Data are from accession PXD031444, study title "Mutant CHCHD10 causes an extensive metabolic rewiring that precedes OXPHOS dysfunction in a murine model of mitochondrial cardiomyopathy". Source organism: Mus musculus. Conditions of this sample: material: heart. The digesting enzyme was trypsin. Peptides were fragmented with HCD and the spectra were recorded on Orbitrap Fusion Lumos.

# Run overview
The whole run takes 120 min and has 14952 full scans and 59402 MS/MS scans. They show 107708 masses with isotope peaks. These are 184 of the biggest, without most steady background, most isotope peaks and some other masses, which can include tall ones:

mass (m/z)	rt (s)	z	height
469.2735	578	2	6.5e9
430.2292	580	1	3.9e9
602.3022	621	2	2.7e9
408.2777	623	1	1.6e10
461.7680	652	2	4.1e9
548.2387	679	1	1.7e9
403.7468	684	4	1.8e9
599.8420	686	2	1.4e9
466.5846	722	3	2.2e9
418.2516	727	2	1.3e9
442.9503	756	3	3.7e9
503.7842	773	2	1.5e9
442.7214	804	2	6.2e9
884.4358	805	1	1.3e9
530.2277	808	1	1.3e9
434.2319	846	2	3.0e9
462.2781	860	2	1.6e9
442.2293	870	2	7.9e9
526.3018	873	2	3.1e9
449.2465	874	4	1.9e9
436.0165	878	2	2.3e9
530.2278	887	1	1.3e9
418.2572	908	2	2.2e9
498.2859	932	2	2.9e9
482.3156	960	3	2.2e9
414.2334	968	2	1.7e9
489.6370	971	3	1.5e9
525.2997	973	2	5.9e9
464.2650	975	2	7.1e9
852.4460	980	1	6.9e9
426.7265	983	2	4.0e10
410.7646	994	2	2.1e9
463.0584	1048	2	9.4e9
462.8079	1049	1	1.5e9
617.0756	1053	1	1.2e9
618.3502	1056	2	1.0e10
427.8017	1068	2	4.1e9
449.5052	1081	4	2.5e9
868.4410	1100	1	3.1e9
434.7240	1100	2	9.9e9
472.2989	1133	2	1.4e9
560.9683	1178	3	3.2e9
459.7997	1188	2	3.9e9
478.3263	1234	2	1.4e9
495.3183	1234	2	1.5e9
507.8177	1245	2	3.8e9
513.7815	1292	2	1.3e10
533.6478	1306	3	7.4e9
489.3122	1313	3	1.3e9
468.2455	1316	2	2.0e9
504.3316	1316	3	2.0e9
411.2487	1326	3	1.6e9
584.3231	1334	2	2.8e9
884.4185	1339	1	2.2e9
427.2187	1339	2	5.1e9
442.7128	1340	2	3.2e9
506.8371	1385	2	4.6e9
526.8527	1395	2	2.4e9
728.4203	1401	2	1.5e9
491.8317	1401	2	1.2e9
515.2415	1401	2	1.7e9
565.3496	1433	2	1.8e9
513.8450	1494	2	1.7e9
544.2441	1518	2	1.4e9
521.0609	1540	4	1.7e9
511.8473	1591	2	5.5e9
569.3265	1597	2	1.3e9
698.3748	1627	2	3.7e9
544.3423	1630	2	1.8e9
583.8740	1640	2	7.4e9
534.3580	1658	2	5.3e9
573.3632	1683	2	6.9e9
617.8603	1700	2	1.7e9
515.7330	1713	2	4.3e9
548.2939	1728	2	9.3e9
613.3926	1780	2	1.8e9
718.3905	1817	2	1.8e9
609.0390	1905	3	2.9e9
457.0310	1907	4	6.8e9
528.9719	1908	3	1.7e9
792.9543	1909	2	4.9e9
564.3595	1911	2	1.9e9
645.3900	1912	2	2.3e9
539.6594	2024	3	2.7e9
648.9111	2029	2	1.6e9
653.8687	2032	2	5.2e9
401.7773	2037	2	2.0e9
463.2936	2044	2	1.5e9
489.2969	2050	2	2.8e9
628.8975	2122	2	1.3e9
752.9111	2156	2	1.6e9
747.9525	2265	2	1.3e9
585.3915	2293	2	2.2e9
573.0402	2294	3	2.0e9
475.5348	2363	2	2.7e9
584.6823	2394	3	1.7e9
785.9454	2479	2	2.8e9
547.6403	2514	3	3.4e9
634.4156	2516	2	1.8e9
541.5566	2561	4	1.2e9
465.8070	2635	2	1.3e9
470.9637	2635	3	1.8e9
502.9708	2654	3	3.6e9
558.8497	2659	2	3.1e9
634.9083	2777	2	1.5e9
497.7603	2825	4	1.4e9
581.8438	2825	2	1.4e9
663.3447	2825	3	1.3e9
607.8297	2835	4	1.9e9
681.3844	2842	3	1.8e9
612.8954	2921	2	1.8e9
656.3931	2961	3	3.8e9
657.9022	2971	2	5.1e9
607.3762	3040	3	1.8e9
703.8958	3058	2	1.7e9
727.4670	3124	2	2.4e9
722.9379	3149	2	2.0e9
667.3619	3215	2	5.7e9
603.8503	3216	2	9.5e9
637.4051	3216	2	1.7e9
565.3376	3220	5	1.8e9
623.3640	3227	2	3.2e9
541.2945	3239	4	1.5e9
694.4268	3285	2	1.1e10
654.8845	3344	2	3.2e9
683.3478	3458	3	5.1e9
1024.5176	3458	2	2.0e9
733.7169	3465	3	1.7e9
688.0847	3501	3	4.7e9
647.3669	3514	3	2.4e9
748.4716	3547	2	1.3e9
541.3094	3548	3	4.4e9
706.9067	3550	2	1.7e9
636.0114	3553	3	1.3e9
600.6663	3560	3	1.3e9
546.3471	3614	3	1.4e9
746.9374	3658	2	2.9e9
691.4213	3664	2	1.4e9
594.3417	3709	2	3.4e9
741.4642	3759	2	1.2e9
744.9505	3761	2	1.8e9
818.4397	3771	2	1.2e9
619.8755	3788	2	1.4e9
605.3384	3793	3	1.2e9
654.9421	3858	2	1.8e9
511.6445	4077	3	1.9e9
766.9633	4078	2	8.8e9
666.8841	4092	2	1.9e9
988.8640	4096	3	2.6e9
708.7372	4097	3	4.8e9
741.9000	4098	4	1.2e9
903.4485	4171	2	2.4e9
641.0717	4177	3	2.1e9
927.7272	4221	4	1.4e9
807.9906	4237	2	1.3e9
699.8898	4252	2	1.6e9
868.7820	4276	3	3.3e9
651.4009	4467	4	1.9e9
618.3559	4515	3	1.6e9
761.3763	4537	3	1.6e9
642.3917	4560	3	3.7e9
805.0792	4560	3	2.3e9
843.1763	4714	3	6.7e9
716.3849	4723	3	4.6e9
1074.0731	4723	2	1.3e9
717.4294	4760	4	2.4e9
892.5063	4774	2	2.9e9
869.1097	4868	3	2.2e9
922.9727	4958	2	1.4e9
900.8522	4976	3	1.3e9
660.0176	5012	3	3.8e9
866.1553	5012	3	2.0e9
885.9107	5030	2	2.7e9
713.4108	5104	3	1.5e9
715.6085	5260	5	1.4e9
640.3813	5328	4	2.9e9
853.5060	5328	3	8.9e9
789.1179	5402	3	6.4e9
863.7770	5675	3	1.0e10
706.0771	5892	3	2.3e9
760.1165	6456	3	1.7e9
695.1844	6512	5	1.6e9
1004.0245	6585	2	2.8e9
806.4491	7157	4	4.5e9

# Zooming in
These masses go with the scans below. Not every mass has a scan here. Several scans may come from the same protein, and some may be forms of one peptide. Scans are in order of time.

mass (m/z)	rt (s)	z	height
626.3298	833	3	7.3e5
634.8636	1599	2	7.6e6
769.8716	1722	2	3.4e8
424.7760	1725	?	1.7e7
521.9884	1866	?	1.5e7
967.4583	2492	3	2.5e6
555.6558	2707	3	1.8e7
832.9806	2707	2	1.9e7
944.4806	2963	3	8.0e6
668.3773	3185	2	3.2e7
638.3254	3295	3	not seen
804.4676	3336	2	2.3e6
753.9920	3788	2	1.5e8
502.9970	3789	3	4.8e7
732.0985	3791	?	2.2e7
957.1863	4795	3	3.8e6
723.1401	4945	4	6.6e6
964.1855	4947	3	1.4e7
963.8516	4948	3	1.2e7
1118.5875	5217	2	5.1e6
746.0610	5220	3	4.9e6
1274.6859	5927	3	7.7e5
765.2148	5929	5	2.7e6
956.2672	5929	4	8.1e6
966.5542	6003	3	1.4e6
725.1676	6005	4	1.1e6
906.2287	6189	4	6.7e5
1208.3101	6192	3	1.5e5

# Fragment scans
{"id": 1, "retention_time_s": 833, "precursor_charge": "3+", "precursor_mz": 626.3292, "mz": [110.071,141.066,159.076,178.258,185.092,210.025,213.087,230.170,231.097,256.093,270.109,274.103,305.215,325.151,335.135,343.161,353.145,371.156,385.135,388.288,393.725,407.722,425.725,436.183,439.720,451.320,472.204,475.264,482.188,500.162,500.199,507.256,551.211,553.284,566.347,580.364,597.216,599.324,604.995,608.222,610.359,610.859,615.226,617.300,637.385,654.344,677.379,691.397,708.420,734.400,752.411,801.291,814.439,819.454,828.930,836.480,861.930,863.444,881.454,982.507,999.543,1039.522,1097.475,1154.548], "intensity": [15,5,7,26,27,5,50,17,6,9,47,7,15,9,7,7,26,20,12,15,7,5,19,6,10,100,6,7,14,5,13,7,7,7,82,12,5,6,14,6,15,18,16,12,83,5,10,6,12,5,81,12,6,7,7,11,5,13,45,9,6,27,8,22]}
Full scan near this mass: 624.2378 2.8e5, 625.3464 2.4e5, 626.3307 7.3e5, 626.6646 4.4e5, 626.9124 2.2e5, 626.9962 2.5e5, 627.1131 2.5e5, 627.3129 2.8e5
Best candidate: (+304.21)-TTM(+15.99)SHYQQEK(+304.21) (0.99)
Ion assignments: 451.320: y1 +K(+304.21), 580.364: y2 +E, 708.420: y3 +Q, 836.480: y4 +Q, 999.543: y5 +Y, 654.344: b3 +(+304.21)-TTM(+15.99), 439.720: b5^2+ +SH, 691.397: y3-NH3, 819.454: y4-NH3, 982.507: y5-NH3, 677.379: b4-CH4SO, 814.439: b5-CH4SO, 604.995: parent-CH4SO^3+, 110.071: H immonium, 305.215: intact tag

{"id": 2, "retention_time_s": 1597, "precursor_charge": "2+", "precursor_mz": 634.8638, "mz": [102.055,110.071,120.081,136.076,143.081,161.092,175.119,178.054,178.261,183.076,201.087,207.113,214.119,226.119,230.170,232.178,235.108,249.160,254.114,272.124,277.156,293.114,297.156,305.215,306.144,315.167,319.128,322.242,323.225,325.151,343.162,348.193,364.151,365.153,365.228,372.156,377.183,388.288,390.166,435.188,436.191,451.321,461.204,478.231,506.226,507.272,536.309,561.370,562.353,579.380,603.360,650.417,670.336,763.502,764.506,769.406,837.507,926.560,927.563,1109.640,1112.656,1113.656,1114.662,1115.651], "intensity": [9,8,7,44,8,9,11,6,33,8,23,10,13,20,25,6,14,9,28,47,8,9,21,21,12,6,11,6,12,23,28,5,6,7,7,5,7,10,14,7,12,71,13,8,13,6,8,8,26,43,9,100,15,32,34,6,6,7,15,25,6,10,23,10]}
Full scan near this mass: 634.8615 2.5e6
Best candidate: EAAAYIAQK(+304.21) (0.99)
Ion assignments: 451.321: y1 +K(+304.21), 579.380: y2 +Q, 650.417: y3 +A, 763.502: y4 +I, 926.560: y5 +Y, 201.087: b2 +EA, 272.124: b3 +A, 343.162: b4 +A, 506.226: b5 +Y, 561.370: y2-H2O, 562.353: y2-NH3, 183.076: b2-H2O, 254.114: b3-H2O, 325.151: b4-H2O, 102.055: a1, 315.167: a4, 478.231: a5, 143.081: int(AA), 207.113: int(AY-CO), 214.119: int(AAA), 235.108: int(AY), 249.160: int(YI-CO), 277.156: int(YI), 306.144: int(AAY), 348.193: int(AYI), 377.183: int(AAAY), 136.076: Y immonium, 305.215: intact tag

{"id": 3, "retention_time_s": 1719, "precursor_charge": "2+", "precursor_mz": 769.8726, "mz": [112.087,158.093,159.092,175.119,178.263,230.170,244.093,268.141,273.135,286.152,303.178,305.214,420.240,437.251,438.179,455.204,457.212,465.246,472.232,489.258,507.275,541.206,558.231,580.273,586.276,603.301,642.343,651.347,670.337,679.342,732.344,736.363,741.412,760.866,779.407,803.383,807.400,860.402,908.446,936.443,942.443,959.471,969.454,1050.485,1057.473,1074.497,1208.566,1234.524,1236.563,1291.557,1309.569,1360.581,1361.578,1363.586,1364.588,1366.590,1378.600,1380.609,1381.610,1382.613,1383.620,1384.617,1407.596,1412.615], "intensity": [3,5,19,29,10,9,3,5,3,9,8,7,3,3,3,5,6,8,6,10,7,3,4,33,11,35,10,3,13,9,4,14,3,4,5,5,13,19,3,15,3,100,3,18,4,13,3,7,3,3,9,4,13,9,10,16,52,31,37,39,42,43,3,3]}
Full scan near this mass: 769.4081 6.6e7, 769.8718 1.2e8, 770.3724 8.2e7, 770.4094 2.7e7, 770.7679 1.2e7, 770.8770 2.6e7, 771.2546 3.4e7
Best candidate: (+304.21)-C(+57.02)DVGAENWQR (0.99)
Ion assignments: 175.119: y1 +R, 303.178: y2 +Q, 489.258: y3 +W, 603.301: y4 +N, 732.344: y5 +E, 803.383: y6 +A, 860.402: y7 +G, 959.471: y8 +V, 1074.497: y9 +D, 465.246: b1 +(+304.21)-C(+57.02), 580.273: b2 +D, 679.342: b3 +V, 736.363: b4 +G, 807.400: b5 +A, 936.443: b6 +E, 1050.485: b7 +N, 1236.563: b8 +W, 158.093: y1-NH3, 286.152: y2-NH3, 472.232: y3-NH3, 586.276: y4-NH3, 942.443: y8-NH3, 1057.473: y9-NH3, 437.251: a1, 651.347: a3, 779.407: a5, 908.446: a6, 1208.566: a8, 760.866: parent-H2O^2+, 244.093: int(EN), 558.231: int(ENWQ), 112.087: R-NH3 immonium, 159.092: W immonium, 305.214: intact tag

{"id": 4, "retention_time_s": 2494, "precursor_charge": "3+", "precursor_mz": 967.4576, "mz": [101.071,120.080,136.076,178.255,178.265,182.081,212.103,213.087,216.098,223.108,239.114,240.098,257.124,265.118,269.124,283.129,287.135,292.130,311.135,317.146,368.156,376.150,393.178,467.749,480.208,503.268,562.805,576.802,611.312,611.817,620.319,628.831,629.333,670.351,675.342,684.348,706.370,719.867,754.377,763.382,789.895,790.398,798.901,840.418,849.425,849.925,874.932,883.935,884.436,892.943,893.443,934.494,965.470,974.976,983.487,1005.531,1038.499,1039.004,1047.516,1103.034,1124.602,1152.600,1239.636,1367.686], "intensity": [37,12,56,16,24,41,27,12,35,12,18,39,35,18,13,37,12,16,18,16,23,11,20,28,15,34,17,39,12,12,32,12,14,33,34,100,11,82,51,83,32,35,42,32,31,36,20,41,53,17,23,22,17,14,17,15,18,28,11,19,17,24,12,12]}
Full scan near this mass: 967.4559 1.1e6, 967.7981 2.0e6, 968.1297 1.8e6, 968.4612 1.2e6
Best candidate: (+304.21)-RQESEAFSQASATSYQQQASQTY (0.99)
Ion assignments: 182.081: y1 +Y, 283.129: y2 +T, 934.494: b5, 467.749: b5^2+, 1005.531: b6 +A, 503.268: b6^2+, 1152.600: b7 +F, 576.802: b7^2+, 1239.636: b8 +S, 620.319: b8^2+, 1367.686: b9 +Q, 684.348: b9^2+, 719.867: b10^2+ +A, 763.382: b11^2+ +S, 798.901: b12^2+ +A, 849.425: b13^2+ +T, 892.943: b14^2+ +S, 1038.499: b16^2+ +YQ, 265.118: y2-H2O, 393.178: y3-H2O, 480.208: y4-H2O, 611.312: b8-H2O^2+, 675.342: b9-H2O^2+, 754.377: b11-H2O^2+, 789.895: b12-H2O^2+, 840.418: b13-H2O^2+, 883.935: b14-H2O^2+, 884.436: b14-NH3^2+, 965.470: b15-H2O^2+, 1124.602: a7, 216.098: int(SQ), 257.124: int(QQ), 269.124: int(SQA-H2O), 287.135: int(SQA), 292.130: int(YQ), 317.146: int(SQT), 101.071: Q immonium, 120.080: F immonium, 136.076: Y immonium, 611.817: b8-H2O^2+ 13C, 790.398: b12-H2O^2+ 13C, 849.925: b13^2+ 13C, 893.443: b14^2+ 13C, 1039.004: b16^2+ 13C

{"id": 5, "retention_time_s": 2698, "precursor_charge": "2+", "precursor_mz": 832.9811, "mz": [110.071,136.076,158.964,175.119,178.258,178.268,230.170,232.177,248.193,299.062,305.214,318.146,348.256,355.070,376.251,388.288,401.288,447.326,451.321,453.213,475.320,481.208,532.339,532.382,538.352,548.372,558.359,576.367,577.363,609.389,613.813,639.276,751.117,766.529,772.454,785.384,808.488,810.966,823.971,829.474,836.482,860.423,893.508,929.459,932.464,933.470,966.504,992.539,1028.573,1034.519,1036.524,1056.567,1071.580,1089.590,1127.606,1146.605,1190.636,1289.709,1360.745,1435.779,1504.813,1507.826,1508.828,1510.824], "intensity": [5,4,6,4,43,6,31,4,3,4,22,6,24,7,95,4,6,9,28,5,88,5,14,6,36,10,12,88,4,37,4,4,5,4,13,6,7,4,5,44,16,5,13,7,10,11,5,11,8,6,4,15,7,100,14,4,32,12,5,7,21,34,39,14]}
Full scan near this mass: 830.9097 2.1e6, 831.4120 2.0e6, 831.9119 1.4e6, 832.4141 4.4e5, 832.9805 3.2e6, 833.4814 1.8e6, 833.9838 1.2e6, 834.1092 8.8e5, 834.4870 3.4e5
Best candidate: (+304.21)-AVTPYGYASK(+304.21) (0.99)
Ion assignments: 451.321: y1 +K(+304.21), 538.352: y2 +S, 609.389: y3 +A, 772.454: y4 +Y, 829.474: y5 +G, 992.539: y6 +Y, 1089.590: y7 +P, 1190.636: y8 +T, 1289.709: y9 +V, 376.251: b1 +(+304.21)-A, 475.320: b2 +V, 576.367: b3 +T, 836.482: b5 +PY, 893.508: b6 +G, 1056.567: b7 +Y, 1127.606: b8 +A, 1071.580: y7-H2O, 558.359: b3-H2O, 348.256: a1, 447.326: a2, 548.372: a3, 808.488: a5, 1028.573: a7, 823.971: parent-H2O^2+, 318.146: int(PYG), 481.208: int(PYGY), 639.276: int(PYGYAS), 136.076: Y immonium, 305.214: intact tag

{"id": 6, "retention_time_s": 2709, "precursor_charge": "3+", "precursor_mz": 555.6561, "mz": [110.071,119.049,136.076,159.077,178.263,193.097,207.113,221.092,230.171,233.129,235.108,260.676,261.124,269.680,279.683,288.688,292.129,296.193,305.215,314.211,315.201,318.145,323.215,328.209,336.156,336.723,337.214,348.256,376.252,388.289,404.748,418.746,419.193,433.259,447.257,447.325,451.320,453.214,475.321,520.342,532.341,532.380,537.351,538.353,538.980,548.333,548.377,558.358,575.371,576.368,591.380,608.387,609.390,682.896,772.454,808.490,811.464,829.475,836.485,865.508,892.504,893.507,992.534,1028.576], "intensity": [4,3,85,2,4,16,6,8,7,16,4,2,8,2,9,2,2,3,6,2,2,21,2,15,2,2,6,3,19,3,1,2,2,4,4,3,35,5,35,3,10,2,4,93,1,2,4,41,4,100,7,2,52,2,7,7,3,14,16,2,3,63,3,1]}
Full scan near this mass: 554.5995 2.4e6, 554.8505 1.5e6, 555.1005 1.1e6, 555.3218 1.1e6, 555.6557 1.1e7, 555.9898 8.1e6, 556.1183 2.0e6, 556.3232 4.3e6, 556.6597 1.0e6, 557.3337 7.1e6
The same neutral mass as scan 5, at another charge and at about the same time. The peaks in common include that scan's b5, b6, y1, y2, y3, y4, y5 and y6.
Best candidate: (+304.21)-AVTPYGYASK(+304.21) (0.99)
Ion assignments: 451.320: y1 +K(+304.21), 538.353: y2 +S, 269.680: y2^2+, 609.390: y3 +A, 772.454: y4 +Y, 829.475: y5 +G, 992.534: y6 +Y, 376.252: b1 +(+304.21)-A, 475.321: b2 +V, 576.368: b3 +T, 836.485: b5 +PY, 893.507: b6 +G, 520.342: y2-H2O, 260.676: y2-H2O^2+, 591.380: y3-H2O, 296.193: y3-H2O^2+, 811.464: y5-H2O, 558.358: b3-H2O, 348.256: a1, 447.325: a2, 548.377: a3, 808.490: a5, 865.508: a6, 159.077: int(AS), 193.097: int(YG-CO), 207.113: int(YA-CO), 221.092: int(YG), 233.129: int(PY-CO), 235.108: int(YA), 261.124: int(PY), 292.129: int(GYA), 318.145: int(PYG), 419.193: int(TPYG), 136.076: Y immonium, 305.215: intact tag

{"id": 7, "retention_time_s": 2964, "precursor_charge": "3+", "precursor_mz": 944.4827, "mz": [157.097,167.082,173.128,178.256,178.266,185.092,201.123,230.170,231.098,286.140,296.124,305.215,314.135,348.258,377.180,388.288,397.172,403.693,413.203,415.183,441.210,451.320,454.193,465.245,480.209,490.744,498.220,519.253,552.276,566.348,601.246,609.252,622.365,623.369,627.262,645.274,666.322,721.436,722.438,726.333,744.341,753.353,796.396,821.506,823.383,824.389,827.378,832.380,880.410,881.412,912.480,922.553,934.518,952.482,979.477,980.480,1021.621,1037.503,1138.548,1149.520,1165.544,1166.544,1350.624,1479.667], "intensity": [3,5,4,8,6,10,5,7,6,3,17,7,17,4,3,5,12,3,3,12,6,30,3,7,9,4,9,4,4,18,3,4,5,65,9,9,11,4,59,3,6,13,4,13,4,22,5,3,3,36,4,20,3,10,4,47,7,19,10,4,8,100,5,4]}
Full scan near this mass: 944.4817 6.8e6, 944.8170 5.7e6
Best candidate: (+304.21)-C(+57.02)SNSAGVGEPSETTEVTVVGDK(+304.21) (0.99)
Ion assignments: 451.320: y1 +K(+304.21), 566.348: y2 +D, 623.369: y3 +G, 722.438: y4 +V, 821.506: y5 +V, 922.553: y6 +T, 1021.621: y7 +V, 465.245: b1 +(+304.21)-C(+57.02), 552.276: b2 +S, 666.322: b3 +N, 753.353: b4 +S, 824.389: b5 +A, 881.412: b6 +G, 980.480: b7 +V, 1037.503: b8 +G, 1166.544: b9 +E, 1350.624: b11 +PS, 1479.667: b12 +E, 1149.520: b9-NH3, 796.396: a5, 952.482: a7, 1138.548: a9, 157.097: int(GV), 167.082: int(PS-H2O), 173.128: int(VT-CO), 185.092: int(PS), 201.123: int(VT), 231.098: int(ET), 286.140: int(VGE), 296.124: int(EPS-H2O), 314.135: int(EPS), 415.183: int(PSET), 645.274: int(PSETTE), 305.215: intact tag

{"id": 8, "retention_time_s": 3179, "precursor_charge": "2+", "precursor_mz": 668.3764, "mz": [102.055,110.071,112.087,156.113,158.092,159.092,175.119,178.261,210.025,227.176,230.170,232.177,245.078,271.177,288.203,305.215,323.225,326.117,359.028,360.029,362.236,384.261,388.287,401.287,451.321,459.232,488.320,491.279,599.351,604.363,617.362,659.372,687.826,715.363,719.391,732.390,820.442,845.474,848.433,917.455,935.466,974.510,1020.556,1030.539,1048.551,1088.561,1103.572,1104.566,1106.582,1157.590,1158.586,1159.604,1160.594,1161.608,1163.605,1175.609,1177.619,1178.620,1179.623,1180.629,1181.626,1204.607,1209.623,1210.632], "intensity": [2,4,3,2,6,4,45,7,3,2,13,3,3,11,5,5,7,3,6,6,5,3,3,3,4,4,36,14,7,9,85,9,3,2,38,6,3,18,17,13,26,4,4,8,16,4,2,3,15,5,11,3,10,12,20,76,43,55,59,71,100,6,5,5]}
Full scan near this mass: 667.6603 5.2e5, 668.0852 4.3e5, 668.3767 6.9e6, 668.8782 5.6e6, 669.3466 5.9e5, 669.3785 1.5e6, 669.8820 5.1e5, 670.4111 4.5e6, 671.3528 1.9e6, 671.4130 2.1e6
Best candidate: (+304.21)-GELDESLLR (0.99)
Ion assignments: 175.119: y1 +R, 288.203: y2 +L, 401.287: y3 +L, 488.320: y4 +S, 617.362: y5 +E, 732.390: y6 +D, 845.474: y7 +L, 974.510: y8 +E, 362.236: b1 +(+304.21)-G, 491.279: b2 +E, 604.363: b3 +L, 719.391: b4 +D, 848.433: b5 +E, 935.466: b6 +S, 1048.551: b7 +L, 158.092: y1-NH3, 271.177: y2-NH3, 384.261: y3-NH3, 599.351: y5-H2O, 715.363: y6-NH3, 917.455: b6-H2O, 1030.539: b7-H2O, 820.442: a5, 1020.556: a7, 659.372: parent-H2O^2+, 102.055: E immonium, 112.087: R-NH3 immonium, 305.215: intact tag

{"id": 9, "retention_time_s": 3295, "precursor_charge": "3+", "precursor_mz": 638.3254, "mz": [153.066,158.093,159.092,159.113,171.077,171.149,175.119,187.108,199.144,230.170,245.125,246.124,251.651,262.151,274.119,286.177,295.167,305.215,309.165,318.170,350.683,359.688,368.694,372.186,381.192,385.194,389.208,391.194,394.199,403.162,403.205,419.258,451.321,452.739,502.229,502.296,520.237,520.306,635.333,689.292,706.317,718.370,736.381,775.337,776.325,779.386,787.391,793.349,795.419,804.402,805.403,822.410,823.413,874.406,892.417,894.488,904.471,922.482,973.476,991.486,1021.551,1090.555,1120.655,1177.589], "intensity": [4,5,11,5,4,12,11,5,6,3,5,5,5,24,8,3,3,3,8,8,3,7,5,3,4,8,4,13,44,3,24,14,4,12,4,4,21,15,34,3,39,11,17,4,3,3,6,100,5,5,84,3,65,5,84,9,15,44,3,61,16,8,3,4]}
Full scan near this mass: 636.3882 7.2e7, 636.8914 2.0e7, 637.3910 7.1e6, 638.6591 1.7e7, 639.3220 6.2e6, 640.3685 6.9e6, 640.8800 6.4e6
Best candidate: (+304.21)-NTDTSVVVSWEESR (0.99)
Ion assignments: 175.119: y1 +R, 262.151: y2 +S, 391.194: y3 +E, 520.237: y4 +E, 706.317: y5 +W, 793.349: y6 +S, 892.417: y7 +V, 991.486: y8 +V, 1090.555: y9 +V, 1177.589: y10 +S, 419.258: b1 +(+304.21)-N, 520.306: b2 +T, 635.333: b3 +D, 736.381: b4 +T, 823.413: b5 +S, 922.482: b6 +V, 1021.551: b7 +V, 158.093: y1-NH3, 245.125: y2-NH3, 502.229: y4-H2O, 689.292: y5-NH3, 775.337: y6-H2O, 776.325: y6-NH3, 874.406: y7-H2O, 973.476: y8-H2O, 502.296: b2-H2O, 718.370: b4-H2O, 805.403: b5-H2O, 904.471: b6-H2O, 795.419: a5, 894.488: a6, 159.113: int(SV-CO), 171.149: int(VV-CO), 187.108: int(SV), 199.144: int(VV), 246.124: int(SW-CO), 274.119: int(SW), 286.177: int(SVV), 403.162: int(SWE), 159.092: W immonium, 305.215: intact tag

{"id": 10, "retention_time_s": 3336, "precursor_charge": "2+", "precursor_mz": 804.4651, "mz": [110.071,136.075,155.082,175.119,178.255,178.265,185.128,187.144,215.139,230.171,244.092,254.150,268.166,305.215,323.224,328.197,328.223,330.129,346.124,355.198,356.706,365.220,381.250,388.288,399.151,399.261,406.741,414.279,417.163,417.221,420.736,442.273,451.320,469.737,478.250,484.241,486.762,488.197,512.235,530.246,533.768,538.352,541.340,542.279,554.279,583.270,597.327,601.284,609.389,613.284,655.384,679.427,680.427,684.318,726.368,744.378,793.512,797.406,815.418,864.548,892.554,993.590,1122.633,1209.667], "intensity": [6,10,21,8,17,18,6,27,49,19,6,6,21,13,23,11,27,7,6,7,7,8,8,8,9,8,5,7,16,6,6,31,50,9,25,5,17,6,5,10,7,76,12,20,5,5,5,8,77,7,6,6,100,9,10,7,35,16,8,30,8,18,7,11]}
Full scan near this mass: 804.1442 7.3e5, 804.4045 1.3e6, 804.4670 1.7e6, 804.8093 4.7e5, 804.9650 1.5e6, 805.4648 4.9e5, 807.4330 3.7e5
Best candidate: TLLASEEAIAASK(+304.21) (0.99)
Ion assignments: 451.320: y1 +K(+304.21), 538.352: y2 +S, 609.389: y3 +A, 680.427: y4 +A, 793.512: y5 +I, 864.548: y6 +A, 993.590: y7 +E, 1122.633: y8 +E, 1209.667: y9 +S, 215.139: b2 +TL, 328.223: b3 +L, 399.261: b4 +A, 744.378: b7 +SEE, 815.418: b8 +A, 381.250: b4-H2O, 597.327: b6-H2O, 726.368: b7-H2O, 797.406: b8-H2O, 187.144: a2, 185.128: int(LA), 330.129: int(EEA), 346.124: int(SEE), 417.163: int(ASEE), 305.215: intact tag

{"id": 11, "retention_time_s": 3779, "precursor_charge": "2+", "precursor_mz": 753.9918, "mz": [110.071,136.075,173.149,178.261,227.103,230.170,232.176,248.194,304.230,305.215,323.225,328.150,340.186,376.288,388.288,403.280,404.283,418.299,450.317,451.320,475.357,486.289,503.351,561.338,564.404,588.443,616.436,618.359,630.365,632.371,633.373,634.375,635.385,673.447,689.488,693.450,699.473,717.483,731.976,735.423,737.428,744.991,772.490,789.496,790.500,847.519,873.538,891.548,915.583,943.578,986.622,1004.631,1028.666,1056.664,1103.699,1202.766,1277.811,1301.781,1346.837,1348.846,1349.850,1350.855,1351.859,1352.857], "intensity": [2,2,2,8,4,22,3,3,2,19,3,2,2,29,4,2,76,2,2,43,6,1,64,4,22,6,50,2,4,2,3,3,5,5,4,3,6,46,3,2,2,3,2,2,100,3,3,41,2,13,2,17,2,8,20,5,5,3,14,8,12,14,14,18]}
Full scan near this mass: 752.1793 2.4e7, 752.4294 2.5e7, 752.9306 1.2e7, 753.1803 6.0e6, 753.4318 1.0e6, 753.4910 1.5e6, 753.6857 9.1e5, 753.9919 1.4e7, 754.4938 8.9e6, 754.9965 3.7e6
Best candidate: (+304.21)-VVITPEIK(+304.21) (0.99)
Ion assignments: 451.320: y1 +K(+304.21), 564.404: y2 +I, 693.450: y3 +E, 790.500: y4 +P, 891.548: y5 +T, 1004.631: y6 +I, 1103.699: y7 +V, 404.283: b1 +(+304.21)-V, 503.351: b2 +V, 616.436: b3 +I, 717.483: b4 +T, 943.578: b6 +PE, 1056.664: b7 +I, 772.490: y4-H2O, 873.538: y5-H2O, 986.622: y6-H2O, 699.473: b4-H2O, 376.288: a1, 475.357: a2, 588.443: a3, 689.488: a4, 915.583: a6, 1028.666: a7, 744.991: parent-H2O^2+, 227.103: int(PE), 328.150: int(TPE), 340.186: int(PEI), 305.215: intact tag

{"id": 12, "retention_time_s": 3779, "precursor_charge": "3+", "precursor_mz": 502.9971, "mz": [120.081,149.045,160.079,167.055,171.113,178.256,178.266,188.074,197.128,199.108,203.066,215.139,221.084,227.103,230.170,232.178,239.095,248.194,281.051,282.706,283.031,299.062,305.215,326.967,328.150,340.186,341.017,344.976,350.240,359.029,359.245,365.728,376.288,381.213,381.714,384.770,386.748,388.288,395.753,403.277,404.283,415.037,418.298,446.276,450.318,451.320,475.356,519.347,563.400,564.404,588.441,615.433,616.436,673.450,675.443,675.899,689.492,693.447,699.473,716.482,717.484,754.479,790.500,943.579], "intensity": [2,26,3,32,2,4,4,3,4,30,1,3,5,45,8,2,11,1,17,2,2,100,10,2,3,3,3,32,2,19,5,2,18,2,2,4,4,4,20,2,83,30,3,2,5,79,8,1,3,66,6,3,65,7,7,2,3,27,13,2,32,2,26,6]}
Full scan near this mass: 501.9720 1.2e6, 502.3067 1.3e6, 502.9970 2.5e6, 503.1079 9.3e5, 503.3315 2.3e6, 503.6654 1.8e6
Same neutral mass as scan 11, in a different charge state and at about the same time. Recurring here: scan 11's b1, b3, b4, b6, y1, y2, y3 and y4.
Best candidate: (+304.21)-VVITPEIK(+304.21) (0.99)
Ion assignments: 451.320: y1 +K(+304.21), 564.404: y2 +I, 282.706: y2^2+, 693.447: y3 +E, 790.500: y4 +P, 395.753: y4^2+, 446.276: y5^2+ +T, 404.283: b1 +(+304.21)-V, 616.436: b3 +VI, 717.484: b4 +T, 943.579: b6 +PE, 675.443: y3-H2O, 386.748: y4-H2O^2+, 699.473: b4-H2O, 376.288: a1, 475.356: a2, 588.441: a3, 689.492: a4, 171.113: int(TP-CO), 197.128: int(IT-H2O), 199.108: int(TP), 215.139: int(IT), 227.103: int(PE), 328.150: int(TPE), 340.186: int(PEI), 305.215: intact tag

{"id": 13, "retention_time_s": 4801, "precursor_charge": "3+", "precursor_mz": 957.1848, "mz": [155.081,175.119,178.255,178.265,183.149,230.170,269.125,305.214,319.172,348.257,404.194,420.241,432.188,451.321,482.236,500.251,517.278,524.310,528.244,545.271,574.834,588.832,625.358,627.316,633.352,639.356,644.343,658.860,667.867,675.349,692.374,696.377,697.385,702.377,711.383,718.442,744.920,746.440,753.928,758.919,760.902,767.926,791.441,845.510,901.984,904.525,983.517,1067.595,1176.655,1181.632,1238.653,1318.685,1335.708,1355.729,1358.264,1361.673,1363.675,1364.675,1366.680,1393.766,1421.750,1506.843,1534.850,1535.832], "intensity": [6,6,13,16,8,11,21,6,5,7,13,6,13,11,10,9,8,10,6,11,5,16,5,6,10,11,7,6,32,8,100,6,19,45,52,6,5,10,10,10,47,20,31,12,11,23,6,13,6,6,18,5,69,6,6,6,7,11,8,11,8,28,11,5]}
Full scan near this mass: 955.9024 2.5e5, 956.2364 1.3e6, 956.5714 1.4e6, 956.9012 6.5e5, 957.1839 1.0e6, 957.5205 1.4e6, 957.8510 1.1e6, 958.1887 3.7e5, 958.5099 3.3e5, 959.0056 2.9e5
Best candidate: (+304.21)-RSLLSGEETGSLPGNYLVPIYSGR (0.99)
Ion assignments: 175.119: y1 +R, 319.172: y3 +SG, 482.236: y4 +Y, 692.374: y6 +PI, 791.441: y7 +V, 904.525: y8 +L, 1067.595: y9 +Y, 1181.632: y10 +N, 1238.653: y11 +G, 1335.708: y12 +P, 1535.832: y14 +SL, 524.310: b7^2+, 1176.655: b8 +E, 588.832: b8^2+, 639.356: b9^2+ +T, 667.867: b10^2+ +G, 1421.750: b11 +S, 711.383: b11^2+, 1534.850: b12 +L, 767.926: b12^2+, 901.984: b15^2+ +PGN, 983.517: b16^2+ +Y, 675.349: y6-NH3, 1318.685: y12-NH3, 658.860: b10-H2O^2+, 702.377: b11-H2O^2+, 758.919: b12-H2O^2+, 1393.766: a11, 1506.843: a12, 155.081: int(PG), 269.125: int(PGN), 432.188: int(PGNY), 545.271: int(PGNYL), 644.343: int(PGNYLV), 305.214: intact tag

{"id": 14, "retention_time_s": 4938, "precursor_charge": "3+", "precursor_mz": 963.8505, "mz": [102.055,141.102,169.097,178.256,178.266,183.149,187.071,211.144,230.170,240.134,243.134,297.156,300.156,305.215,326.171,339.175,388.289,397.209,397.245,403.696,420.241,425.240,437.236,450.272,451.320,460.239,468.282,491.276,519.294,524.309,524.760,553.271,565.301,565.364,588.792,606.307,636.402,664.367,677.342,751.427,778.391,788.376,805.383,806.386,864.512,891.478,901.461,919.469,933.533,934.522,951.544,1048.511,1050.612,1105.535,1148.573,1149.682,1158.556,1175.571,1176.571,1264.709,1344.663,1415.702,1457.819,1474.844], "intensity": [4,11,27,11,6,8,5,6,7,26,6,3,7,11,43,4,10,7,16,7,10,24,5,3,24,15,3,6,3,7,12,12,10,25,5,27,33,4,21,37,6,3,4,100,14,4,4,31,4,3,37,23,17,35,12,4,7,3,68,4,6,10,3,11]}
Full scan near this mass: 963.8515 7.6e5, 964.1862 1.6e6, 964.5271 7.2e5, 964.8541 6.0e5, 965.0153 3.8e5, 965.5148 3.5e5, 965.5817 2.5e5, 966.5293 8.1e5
Best candidate: (+304.21)-DADAEIEGAPAAPLDVVSLDANK(+304.21) (0.99)
Ion assignments: 451.320: y1 +K(+304.21), 565.364: y2 +N, 636.402: y3 +A, 751.427: y4 +D, 864.512: y5 +L, 951.544: y6 +S, 1050.612: y7 +V, 1149.682: y8 +V, 1264.709: y9 +D, 1474.844: y11 +PL, 420.241: b1 +(+304.21)-D, 491.276: b2 +A, 606.307: b3 +D, 677.342: b4 +A, 806.386: b5 +E, 919.469: b6 +I, 1048.511: b7 +E, 1105.535: b8 +G, 1176.571: b9 +A, 1344.663: b11 +PA, 1415.702: b12 +A, 933.533: y6-H2O, 934.522: y6-NH3, 1457.819: y11-NH3, 788.376: b5-H2O, 901.461: b6-H2O, 1158.556: b9-H2O, 778.391: a5, 891.478: a6, 1148.573: a9, 141.102: int(AP-CO), 169.097: int(AP), 183.149: int(PL-CO), 187.071: int(AD), 211.144: int(PL), 240.134: int(APA), 243.134: int(EI), 297.156: int(GAPA), 300.156: int(IEG), 326.171: int(PLD), 397.209: int(APLD), 425.240: int(PLDV), 450.272: int(PAAPL), 524.309: int(PLDVV), 565.301: int(PAAPLD), 102.055: E immonium, 305.215: intact tag

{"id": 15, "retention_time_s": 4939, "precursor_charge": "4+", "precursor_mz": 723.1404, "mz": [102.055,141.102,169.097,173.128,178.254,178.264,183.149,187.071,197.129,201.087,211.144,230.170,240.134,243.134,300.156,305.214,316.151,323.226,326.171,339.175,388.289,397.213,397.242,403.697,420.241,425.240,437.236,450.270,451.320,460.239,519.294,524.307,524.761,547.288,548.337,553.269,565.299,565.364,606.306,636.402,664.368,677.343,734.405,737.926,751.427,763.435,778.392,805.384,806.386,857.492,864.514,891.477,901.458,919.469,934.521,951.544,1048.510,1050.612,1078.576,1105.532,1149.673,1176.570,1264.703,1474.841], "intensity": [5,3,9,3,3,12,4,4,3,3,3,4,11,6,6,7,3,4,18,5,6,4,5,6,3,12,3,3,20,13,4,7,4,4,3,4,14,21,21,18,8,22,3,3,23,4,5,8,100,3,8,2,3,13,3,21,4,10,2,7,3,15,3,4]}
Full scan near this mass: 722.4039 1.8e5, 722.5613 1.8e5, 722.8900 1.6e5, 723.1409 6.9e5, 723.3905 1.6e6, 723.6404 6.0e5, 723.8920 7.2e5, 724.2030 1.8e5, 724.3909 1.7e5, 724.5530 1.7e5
The same neutral mass as scan 14, at another charge and at about the same time. Recurring here: that scan's y3, y4, y5, y6, y7, y8, y9 and y11.
Best candidate: (+304.21)-DADAEIEGAPAAPLDVVSLDANK(+304.21) (0.99)
Ion assignments: 451.320: y1 +K(+304.21), 565.364: y2 +N, 636.402: y3 +A, 751.427: y4 +D, 864.514: y5 +L, 951.544: y6 +S, 1050.612: y7 +V, 1149.673: y8 +V, 1264.703: y9 +D, 1474.841: y11 +PL, 737.926: y11^2+, 857.492: y14^2+ +PAA, 420.241: b1 +(+304.21)-D, 606.306: b3 +AD, 677.343: b4 +A, 806.386: b5 +E, 919.469: b6 +I, 1048.510: b7 +E, 1105.532: b8 +G, 1176.570: b9 +A, 548.337: y2-NH3, 734.405: y4-NH3, 934.521: y6-NH3, 901.458: b6-H2O, 778.392: a5, 891.477: a6, 141.102: int(AP-CO), 169.097: int(AP), 183.149: int(PL-CO), 187.071: int(AD), 201.087: int(AE), 211.144: int(PL), 240.134: int(APA), 243.134: int(EI), 300.156: int(IEG), 316.151: int(SLD), 326.171: int(PLD), 425.240: int(PLDV), 450.270: int(PAAPL), 524.307: int(PLDVV), 565.299: int(PAAPLD), 102.055: E immonium, 305.214: intact tag

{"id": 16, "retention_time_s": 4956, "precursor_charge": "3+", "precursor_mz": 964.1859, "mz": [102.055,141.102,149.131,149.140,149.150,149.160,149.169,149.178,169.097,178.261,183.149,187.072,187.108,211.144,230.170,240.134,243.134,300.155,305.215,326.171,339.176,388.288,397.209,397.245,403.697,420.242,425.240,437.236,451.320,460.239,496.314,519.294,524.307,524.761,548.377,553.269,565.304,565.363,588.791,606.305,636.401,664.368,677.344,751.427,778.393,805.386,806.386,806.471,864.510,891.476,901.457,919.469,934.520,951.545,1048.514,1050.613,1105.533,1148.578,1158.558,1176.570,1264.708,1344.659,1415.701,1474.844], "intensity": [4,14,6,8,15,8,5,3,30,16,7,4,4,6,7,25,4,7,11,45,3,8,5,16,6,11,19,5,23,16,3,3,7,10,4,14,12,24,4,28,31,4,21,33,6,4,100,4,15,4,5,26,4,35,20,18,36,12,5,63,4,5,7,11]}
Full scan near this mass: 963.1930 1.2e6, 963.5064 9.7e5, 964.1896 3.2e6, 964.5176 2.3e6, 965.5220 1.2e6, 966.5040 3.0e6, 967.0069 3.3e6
Best candidate: (+304.21)-DADAEIEGAPAAPLDVVSLDANK(+304.21) isolated at M+1 (0.99)
Ion assignments: 451.320: y1 +K(+304.21), 565.363: y2 +N, 636.401: y3 +A, 751.427: y4 +D, 864.510: y5 +L, 951.545: y6 +S, 1050.613: y7 +V, 1264.708: y9 +DV, 1474.844: y11 +PL, 420.242: b1 +(+304.21)-D, 606.305: b3 +AD, 677.344: b4 +A, 806.386: b5 +E, 919.469: b6 +I, 1048.514: b7 +E, 1105.533: b8 +G, 1176.570: b9 +A, 1344.659: b11 +PA, 1415.701: b12 +A, 934.520: y6-NH3, 901.457: b6-H2O, 1158.558: b9-H2O, 778.393: a5, 891.476: a6, 1148.578: a9, 141.102: int(AP-CO), 169.097: int(AP), 183.149: int(PL-CO), 187.072: int(AD), 187.108: int(VS), 211.144: int(PL), 240.134: int(APA), 243.134: int(EI), 300.155: int(IEG), 326.171: int(PLD), 397.209: int(APLD), 425.240: int(PLDV), 524.307: int(PLDVV), 102.055: E immonium, 305.215: intact tag

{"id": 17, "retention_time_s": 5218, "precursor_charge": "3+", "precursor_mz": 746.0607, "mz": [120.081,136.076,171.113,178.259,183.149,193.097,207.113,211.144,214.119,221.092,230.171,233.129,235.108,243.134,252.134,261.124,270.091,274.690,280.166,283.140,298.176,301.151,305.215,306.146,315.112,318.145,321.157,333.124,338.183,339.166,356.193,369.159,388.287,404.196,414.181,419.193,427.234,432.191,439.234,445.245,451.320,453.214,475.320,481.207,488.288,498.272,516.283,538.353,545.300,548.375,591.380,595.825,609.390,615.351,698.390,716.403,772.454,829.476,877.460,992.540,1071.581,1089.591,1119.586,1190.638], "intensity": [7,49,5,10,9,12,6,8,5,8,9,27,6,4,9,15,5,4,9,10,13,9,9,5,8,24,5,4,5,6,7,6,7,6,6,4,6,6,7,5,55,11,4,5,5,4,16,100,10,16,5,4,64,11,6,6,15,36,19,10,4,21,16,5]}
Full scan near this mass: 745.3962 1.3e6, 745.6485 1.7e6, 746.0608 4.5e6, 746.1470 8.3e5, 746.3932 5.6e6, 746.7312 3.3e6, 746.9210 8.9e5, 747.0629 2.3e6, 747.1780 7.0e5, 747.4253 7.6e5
Against scan 5, the neutral mass is about 571.21 Da heavier. Shared peaks include scan 5's y1, y2, y3, y4, y5, y6, y7 and y8.
Best candidate: GGVSMPLSFAVTPYGYASK(+304.21) (0.99)
Ion assignments: 451.320: y1 +K(+304.21), 538.353: y2 +S, 609.390: y3 +A, 772.454: y4 +Y, 829.476: y5 +G, 992.540: y6 +Y, 1089.591: y7 +P, 545.300: y7^2+, 1190.638: y8 +T, 595.825: y8^2+, 214.119: b3 +GGV, 301.151: b4 +S, 432.191: b5 +M, 591.380: y3-H2O, 1071.581: y7-H2O, 283.140: b4-H2O, 414.181: b5-H2O, 404.196: a5, 171.113: int(AV), 183.149: int(PL-CO), 193.097: int(YG-CO), 207.113: int(SF-CO), 211.144: int(PL), 221.092: int(YG), 233.129: int(PY-CO), 235.108: int(SF), 261.124: int(PY), 280.166: int(PLS-H2O), 298.176: int(PLS), 306.146: int(SFA), 318.145: int(PYG), 419.193: int(TPYG), 445.245: int(PLSF), 481.207: int(PYGY), 516.283: int(PLSFA), 615.351: int(PLSFAV), 120.081: F immonium, 136.076: Y immonium, 305.215: intact tag

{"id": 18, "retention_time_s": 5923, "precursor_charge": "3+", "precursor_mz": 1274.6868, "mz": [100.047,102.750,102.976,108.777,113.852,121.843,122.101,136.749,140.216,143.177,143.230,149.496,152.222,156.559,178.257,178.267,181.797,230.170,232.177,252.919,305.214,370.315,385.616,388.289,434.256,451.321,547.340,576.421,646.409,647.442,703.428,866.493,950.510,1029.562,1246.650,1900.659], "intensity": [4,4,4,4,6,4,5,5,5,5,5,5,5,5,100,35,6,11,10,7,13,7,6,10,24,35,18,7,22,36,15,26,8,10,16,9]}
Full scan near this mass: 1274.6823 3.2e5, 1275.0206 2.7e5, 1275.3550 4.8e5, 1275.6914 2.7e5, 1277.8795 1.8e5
Best candidate: (+304.21)-ELVGYYIEASVVGSGK(+304.21)WEPC(+57.02)NNNPVK(+304.21) (0.90)
Ion assignments: 451.321: y1 +K(+304.21), 647.442: y3 +PV, 1246.650: y8, 434.256: b1 +(+304.21)-E, 547.340: b2 +L, 646.409: b3 +V, 703.428: b4 +G, 866.493: b5 +Y, 1029.562: b6 +Y, 305.214: intact tag

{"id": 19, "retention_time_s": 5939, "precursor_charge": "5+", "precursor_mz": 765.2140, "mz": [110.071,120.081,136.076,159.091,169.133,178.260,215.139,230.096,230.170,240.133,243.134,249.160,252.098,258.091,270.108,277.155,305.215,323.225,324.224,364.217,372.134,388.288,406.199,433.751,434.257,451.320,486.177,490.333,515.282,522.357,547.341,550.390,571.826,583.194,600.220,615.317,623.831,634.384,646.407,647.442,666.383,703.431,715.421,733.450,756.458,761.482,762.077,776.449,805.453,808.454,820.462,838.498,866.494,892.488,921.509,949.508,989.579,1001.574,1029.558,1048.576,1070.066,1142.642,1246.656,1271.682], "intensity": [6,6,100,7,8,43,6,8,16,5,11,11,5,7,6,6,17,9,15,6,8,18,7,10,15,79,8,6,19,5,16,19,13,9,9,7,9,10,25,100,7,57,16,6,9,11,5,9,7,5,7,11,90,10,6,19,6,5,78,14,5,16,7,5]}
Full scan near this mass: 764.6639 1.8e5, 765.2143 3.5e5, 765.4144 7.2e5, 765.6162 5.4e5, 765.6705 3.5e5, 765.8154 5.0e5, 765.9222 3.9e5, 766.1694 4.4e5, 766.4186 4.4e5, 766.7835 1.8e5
Same neutral mass as scan 18, at another charge and at about the same time. The peaks in common include that scan's b2, b3, b4, b5, b6, y1, y3 and y8.
Best candidate: (+304.21)-ELVGYYIEASVVGSGK(+304.21)WEPC(+57.02)NNNPVK(+304.21) (0.99)
Ion assignments: 451.320: y1 +K(+304.21), 550.390: y2 +V, 647.442: y3 +P, 324.224: y3^2+, 761.482: y4 +N, 989.579: y6 +NN, 1246.656: y8 +PC(+57.02), 623.831: y8^2+, 434.257: b1 +(+304.21)-E, 547.341: b2 +L, 646.407: b3 +V, 703.431: b4 +G, 866.494: b5 +Y, 1029.558: b6 +Y, 1142.642: b7 +I, 1271.682: b8 +E, 615.317: y8-NH3^2+, 838.498: a5, 215.139: int(IE-CO), 230.096: int(PC(+57.02)-CO), 243.134: int(IE), 249.160: int(YI-CO), 258.091: int(PC(+57.02)), 277.155: int(YI), 372.134: int(PC(+57.02)N), 406.199: int(YIE), 486.177: int(PC(+57.02)NN), 490.333: int(GK(+304.21)), 600.220: int(PC(+57.02)NNN), 634.384: int(GSGK(+304.21)), 805.453: int(GK(+304.21)WE), 136.076: Y immonium, 159.091: W immonium, 305.215: intact tag

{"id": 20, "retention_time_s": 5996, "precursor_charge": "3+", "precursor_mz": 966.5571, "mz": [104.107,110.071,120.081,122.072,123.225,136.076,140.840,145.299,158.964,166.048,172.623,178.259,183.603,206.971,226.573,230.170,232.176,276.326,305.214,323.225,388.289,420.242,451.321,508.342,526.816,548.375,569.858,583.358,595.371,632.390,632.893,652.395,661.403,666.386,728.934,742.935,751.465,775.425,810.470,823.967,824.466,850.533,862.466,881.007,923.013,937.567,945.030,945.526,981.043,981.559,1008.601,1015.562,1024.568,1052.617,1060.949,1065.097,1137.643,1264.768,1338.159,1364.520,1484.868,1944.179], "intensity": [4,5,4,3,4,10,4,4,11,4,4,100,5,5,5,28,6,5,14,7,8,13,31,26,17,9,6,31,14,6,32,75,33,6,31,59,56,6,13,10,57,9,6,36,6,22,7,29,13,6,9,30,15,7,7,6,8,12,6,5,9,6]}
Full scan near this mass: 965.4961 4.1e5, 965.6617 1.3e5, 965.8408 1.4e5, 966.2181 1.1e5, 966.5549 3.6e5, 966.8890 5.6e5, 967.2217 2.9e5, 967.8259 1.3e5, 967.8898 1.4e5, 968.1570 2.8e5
Best candidate: (+304.21)-DAK(+304.21)ELVGYYIEASVVGSGK(+304.21) (0.99)
Ion assignments: 451.321: y1 +K(+304.21), 508.342: y2 +G, 595.371: y3 +S, 652.395: y4 +G, 751.465: y5 +V, 850.533: y6 +V, 937.567: y7 +S, 1008.601: y8 +A, 1137.643: y9 +E, 420.242: b1 +(+304.21)-D, 1052.617: b4 +AK(+304.21)E, 526.816: b4^2+, 583.358: b5^2+ +L, 1264.768: b6 +V, 632.893: b6^2+, 661.403: b7^2+ +G, 1484.868: b8 +Y, 742.935: b8^2+, 824.466: b9^2+ +Y, 881.007: b10^2+ +I, 945.526: b11^2+ +E, 981.043: b12^2+ +A, 1024.568: b13^2+ +S, 1015.562: b13-H2O^2+, 1065.097: b14-H2O^2+, 136.076: Y immonium, 305.214: intact tag

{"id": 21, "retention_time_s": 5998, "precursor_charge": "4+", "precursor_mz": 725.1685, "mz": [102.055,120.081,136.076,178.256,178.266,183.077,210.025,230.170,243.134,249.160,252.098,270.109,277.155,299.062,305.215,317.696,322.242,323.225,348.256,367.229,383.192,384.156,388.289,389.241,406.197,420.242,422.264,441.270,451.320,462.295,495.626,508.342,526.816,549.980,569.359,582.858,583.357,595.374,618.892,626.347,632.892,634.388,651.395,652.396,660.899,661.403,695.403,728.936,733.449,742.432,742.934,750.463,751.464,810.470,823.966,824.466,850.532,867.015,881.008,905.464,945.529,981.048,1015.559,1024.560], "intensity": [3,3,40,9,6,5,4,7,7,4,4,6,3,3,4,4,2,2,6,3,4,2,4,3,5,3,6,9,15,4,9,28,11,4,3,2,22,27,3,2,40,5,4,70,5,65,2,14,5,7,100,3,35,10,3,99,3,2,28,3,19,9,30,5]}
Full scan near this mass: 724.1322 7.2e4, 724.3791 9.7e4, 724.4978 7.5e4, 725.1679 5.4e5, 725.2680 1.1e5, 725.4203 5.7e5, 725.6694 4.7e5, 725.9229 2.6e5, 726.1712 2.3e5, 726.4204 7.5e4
Same neutral mass as scan 20, at another charge and at about the same time. Shared peaks include scan 20's b12^2+, b13^2+, y1, y2, y3, y4, y5 and y6.
Best candidate: (+304.21)-DAK(+304.21)ELVGYYIEASVVGSGK(+304.21) (0.99)
Ion assignments: 451.320: y1 +K(+304.21), 508.342: y2 +G, 595.374: y3 +S, 652.396: y4 +G, 751.464: y5 +V, 850.532: y6 +V, 420.242: b1 +(+304.21)-D, 462.295: b3^2+ +AK(+304.21), 526.816: b4^2+ +E, 583.357: b5^2+ +L, 632.892: b6^2+ +V, 661.403: b7^2+ +G, 742.934: b8^2+ +Y, 824.466: b9^2+ +Y, 881.008: b10^2+ +I, 945.529: b11^2+ +E, 981.048: b12^2+ +A, 1024.560: b13^2+ +S, 634.388: y4-H2O, 317.696: y4-H2O^2+, 733.449: y5-H2O, 367.229: y5-H2O^2+, 1015.559: b13-H2O^2+, 243.134: int(EL), 249.160: int(YI-CO), 277.155: int(YI), 384.156: int(GYY), 406.197: int(YIE), 102.055: E immonium, 136.076: Y immonium, 305.215: intact tag

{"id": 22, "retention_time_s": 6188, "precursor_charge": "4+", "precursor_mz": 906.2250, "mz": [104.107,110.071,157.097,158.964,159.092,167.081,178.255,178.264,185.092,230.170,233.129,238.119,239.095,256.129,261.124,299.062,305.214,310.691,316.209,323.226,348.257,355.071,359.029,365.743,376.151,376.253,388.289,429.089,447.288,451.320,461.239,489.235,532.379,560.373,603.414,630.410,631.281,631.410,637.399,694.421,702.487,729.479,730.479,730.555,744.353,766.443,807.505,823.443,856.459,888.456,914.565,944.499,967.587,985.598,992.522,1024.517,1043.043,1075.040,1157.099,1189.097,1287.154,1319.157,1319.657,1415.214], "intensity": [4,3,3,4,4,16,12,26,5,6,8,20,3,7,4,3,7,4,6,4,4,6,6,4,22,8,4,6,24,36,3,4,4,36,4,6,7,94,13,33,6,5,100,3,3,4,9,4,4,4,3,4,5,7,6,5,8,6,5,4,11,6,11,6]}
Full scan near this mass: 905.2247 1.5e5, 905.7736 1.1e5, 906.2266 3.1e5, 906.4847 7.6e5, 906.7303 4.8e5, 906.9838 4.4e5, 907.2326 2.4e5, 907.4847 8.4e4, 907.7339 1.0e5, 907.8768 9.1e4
Best candidate: (+304.21)-AAIAVPSAPYDITC(+57.02)LESFRDSM(+15.99)VLGWK(+304.21) (0.90)
Ion assignments: 451.320: y1 +K(+304.21), 637.399: y2 +W, 694.421: y3 +G, 807.505: y4 +L, 823.443: y11^2+, 944.499: y13^2+ +LE, 1024.517: y14^2+ +C(+57.02), 1075.040: y15^2+ +T, 1189.097: y17^2+ +DI, 1319.157: y19^2+ +PY, 376.253: b1 +(+304.21)-A, 447.288: b2 +A, 560.373: b3 +I, 631.410: b4 +A, 730.479: b5 +V, 914.565: b7 +PS, 985.598: b8 +A, 310.691: y2-NH3^2+, 992.522: y14-CH4SO^2+, 1043.043: y15-CH4SO^2+, 1157.099: y17-CH4SO^2+, 1287.154: y19-CH4SO^2+, 967.587: b8-H2O, 348.257: a1, 532.379: a3, 603.414: a4, 702.487: a5, 157.097: int(PS-CO), 167.081: int(PS-H2O), 185.092: int(PS), 233.129: int(PY-CO), 238.119: int(PSA-H2O), 256.129: int(PSA), 261.124: int(PY), 376.151: int(PYD), 489.235: int(PYDI), 159.092: W immonium, 305.214: intact tag, 1319.657: y19^2+ 13C

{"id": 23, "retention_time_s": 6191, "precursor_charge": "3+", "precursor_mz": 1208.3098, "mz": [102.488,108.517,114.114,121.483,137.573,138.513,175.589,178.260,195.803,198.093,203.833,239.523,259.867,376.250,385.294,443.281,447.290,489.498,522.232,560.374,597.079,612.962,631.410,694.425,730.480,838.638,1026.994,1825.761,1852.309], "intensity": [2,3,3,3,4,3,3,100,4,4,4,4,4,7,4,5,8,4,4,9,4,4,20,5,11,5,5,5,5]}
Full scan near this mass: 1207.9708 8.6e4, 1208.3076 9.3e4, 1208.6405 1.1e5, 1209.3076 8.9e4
Best candidate: (+304.21)-AAIAVPSAPYDITC(+57.02)LESFRDSM(+15.99)VLGWK(+304.21) isolated at M+1 (0.50)
Ion assignments: 694.425: y3 +GWK(+304.21), 376.250: b1 +(+304.21)-A, 447.290: b2 +A, 560.374: b3 +I, 631.410: b4 +A, 730.480: b5 +V

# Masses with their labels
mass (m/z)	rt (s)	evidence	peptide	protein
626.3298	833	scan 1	(+304.21)-TTM(+15.99)SHYQQEK(+304.21)	Myom1
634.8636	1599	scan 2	EAAAYIAQK(+304.21)	Myom1
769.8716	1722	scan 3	(+304.21)-C(+57.02)DVGAENWQR	Myom1
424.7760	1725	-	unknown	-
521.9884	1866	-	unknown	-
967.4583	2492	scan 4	(+304.21)-RQESEAFSQASATSYQQQASQTY	Myom1
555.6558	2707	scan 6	(+304.21)-AVTPYGYASK(+304.21)	Myom1
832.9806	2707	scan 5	(+304.21)-AVTPYGYASK(+304.21)	Myom1
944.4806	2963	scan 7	(+304.21)-C(+57.02)SNSAGVGEPSETTEVTVVGDK(+304.21)	Myom1
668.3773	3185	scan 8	(+304.21)-GELDESLLR	Myom1
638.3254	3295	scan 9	(+304.21)-NTDTSVVVSWEESR	Myom1
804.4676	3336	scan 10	TLLASEEAIAASK(+304.21)	Myom1
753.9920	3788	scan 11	(+304.21)-VVITPEIK(+304.21)	Myom1
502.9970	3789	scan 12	(+304.21)-VVITPEIK(+304.21)	Myom1
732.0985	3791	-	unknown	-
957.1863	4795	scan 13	(+304.21)-RSLLSGEETGSLPGNYLVPIYSGR	Myom1
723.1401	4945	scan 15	(+304.21)-DADAEIEGAPAAPLDVVSLDANK(+304.21)	Myom1
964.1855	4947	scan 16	(+304.21)-DADAEIEGAPAAPLDVVSLDANK(+304.21) isolated at M+1	Myom1
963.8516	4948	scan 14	(+304.21)-DADAEIEGAPAAPLDVVSLDANK(+304.21)	Myom1
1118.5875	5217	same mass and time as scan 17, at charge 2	GGVSMPLSFAVTPYGYASK(+304.21)	Myom1
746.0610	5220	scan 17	GGVSMPLSFAVTPYGYASK(+304.21)	Myom1
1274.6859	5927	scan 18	(+304.21)-ELVGYYIEASVVGSGK(+304.21)WEPC(+57.02)NNNPVK(+304.21)	Myom1
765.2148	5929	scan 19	(+304.21)-ELVGYYIEASVVGSGK(+304.21)WEPC(+57.02)NNNPVK(+304.21)	Myom1
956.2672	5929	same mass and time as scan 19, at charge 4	(+304.21)-ELVGYYIEASVVGSGK(+304.21)WEPC(+57.02)NNNPVK(+304.21)	Myom1
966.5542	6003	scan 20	(+304.21)-DAK(+304.21)ELVGYYIEASVVGSGK(+304.21)	Myom1
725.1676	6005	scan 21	(+304.21)-DAK(+304.21)ELVGYYIEASVVGSGK(+304.21)	Myom1
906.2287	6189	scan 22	(+304.21)-AAIAVPSAPYDITC(+57.02)LESFRDSM(+15.99)VLGWK(+304.21)	a variant or close relative of Myom1
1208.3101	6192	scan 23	(+304.21)-AAIAVPSAPYDITC(+57.02)LESFRDSM(+15.99)VLGWK(+304.21) isolated at M+1 (uncertain)	a variant or close relative of Myom1, if the peptide is right

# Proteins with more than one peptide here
- Scans 1, 2, 3, 4, 5, 6, 7, 8, 9, 10, 11, 12, 13, 14, 15, 16, 17, 18, 19, 20, 21 and 22: 16 peptides of Myomesin-1 (Myom1, Q62234) or of its close relatives. Scan 23 may belong here too.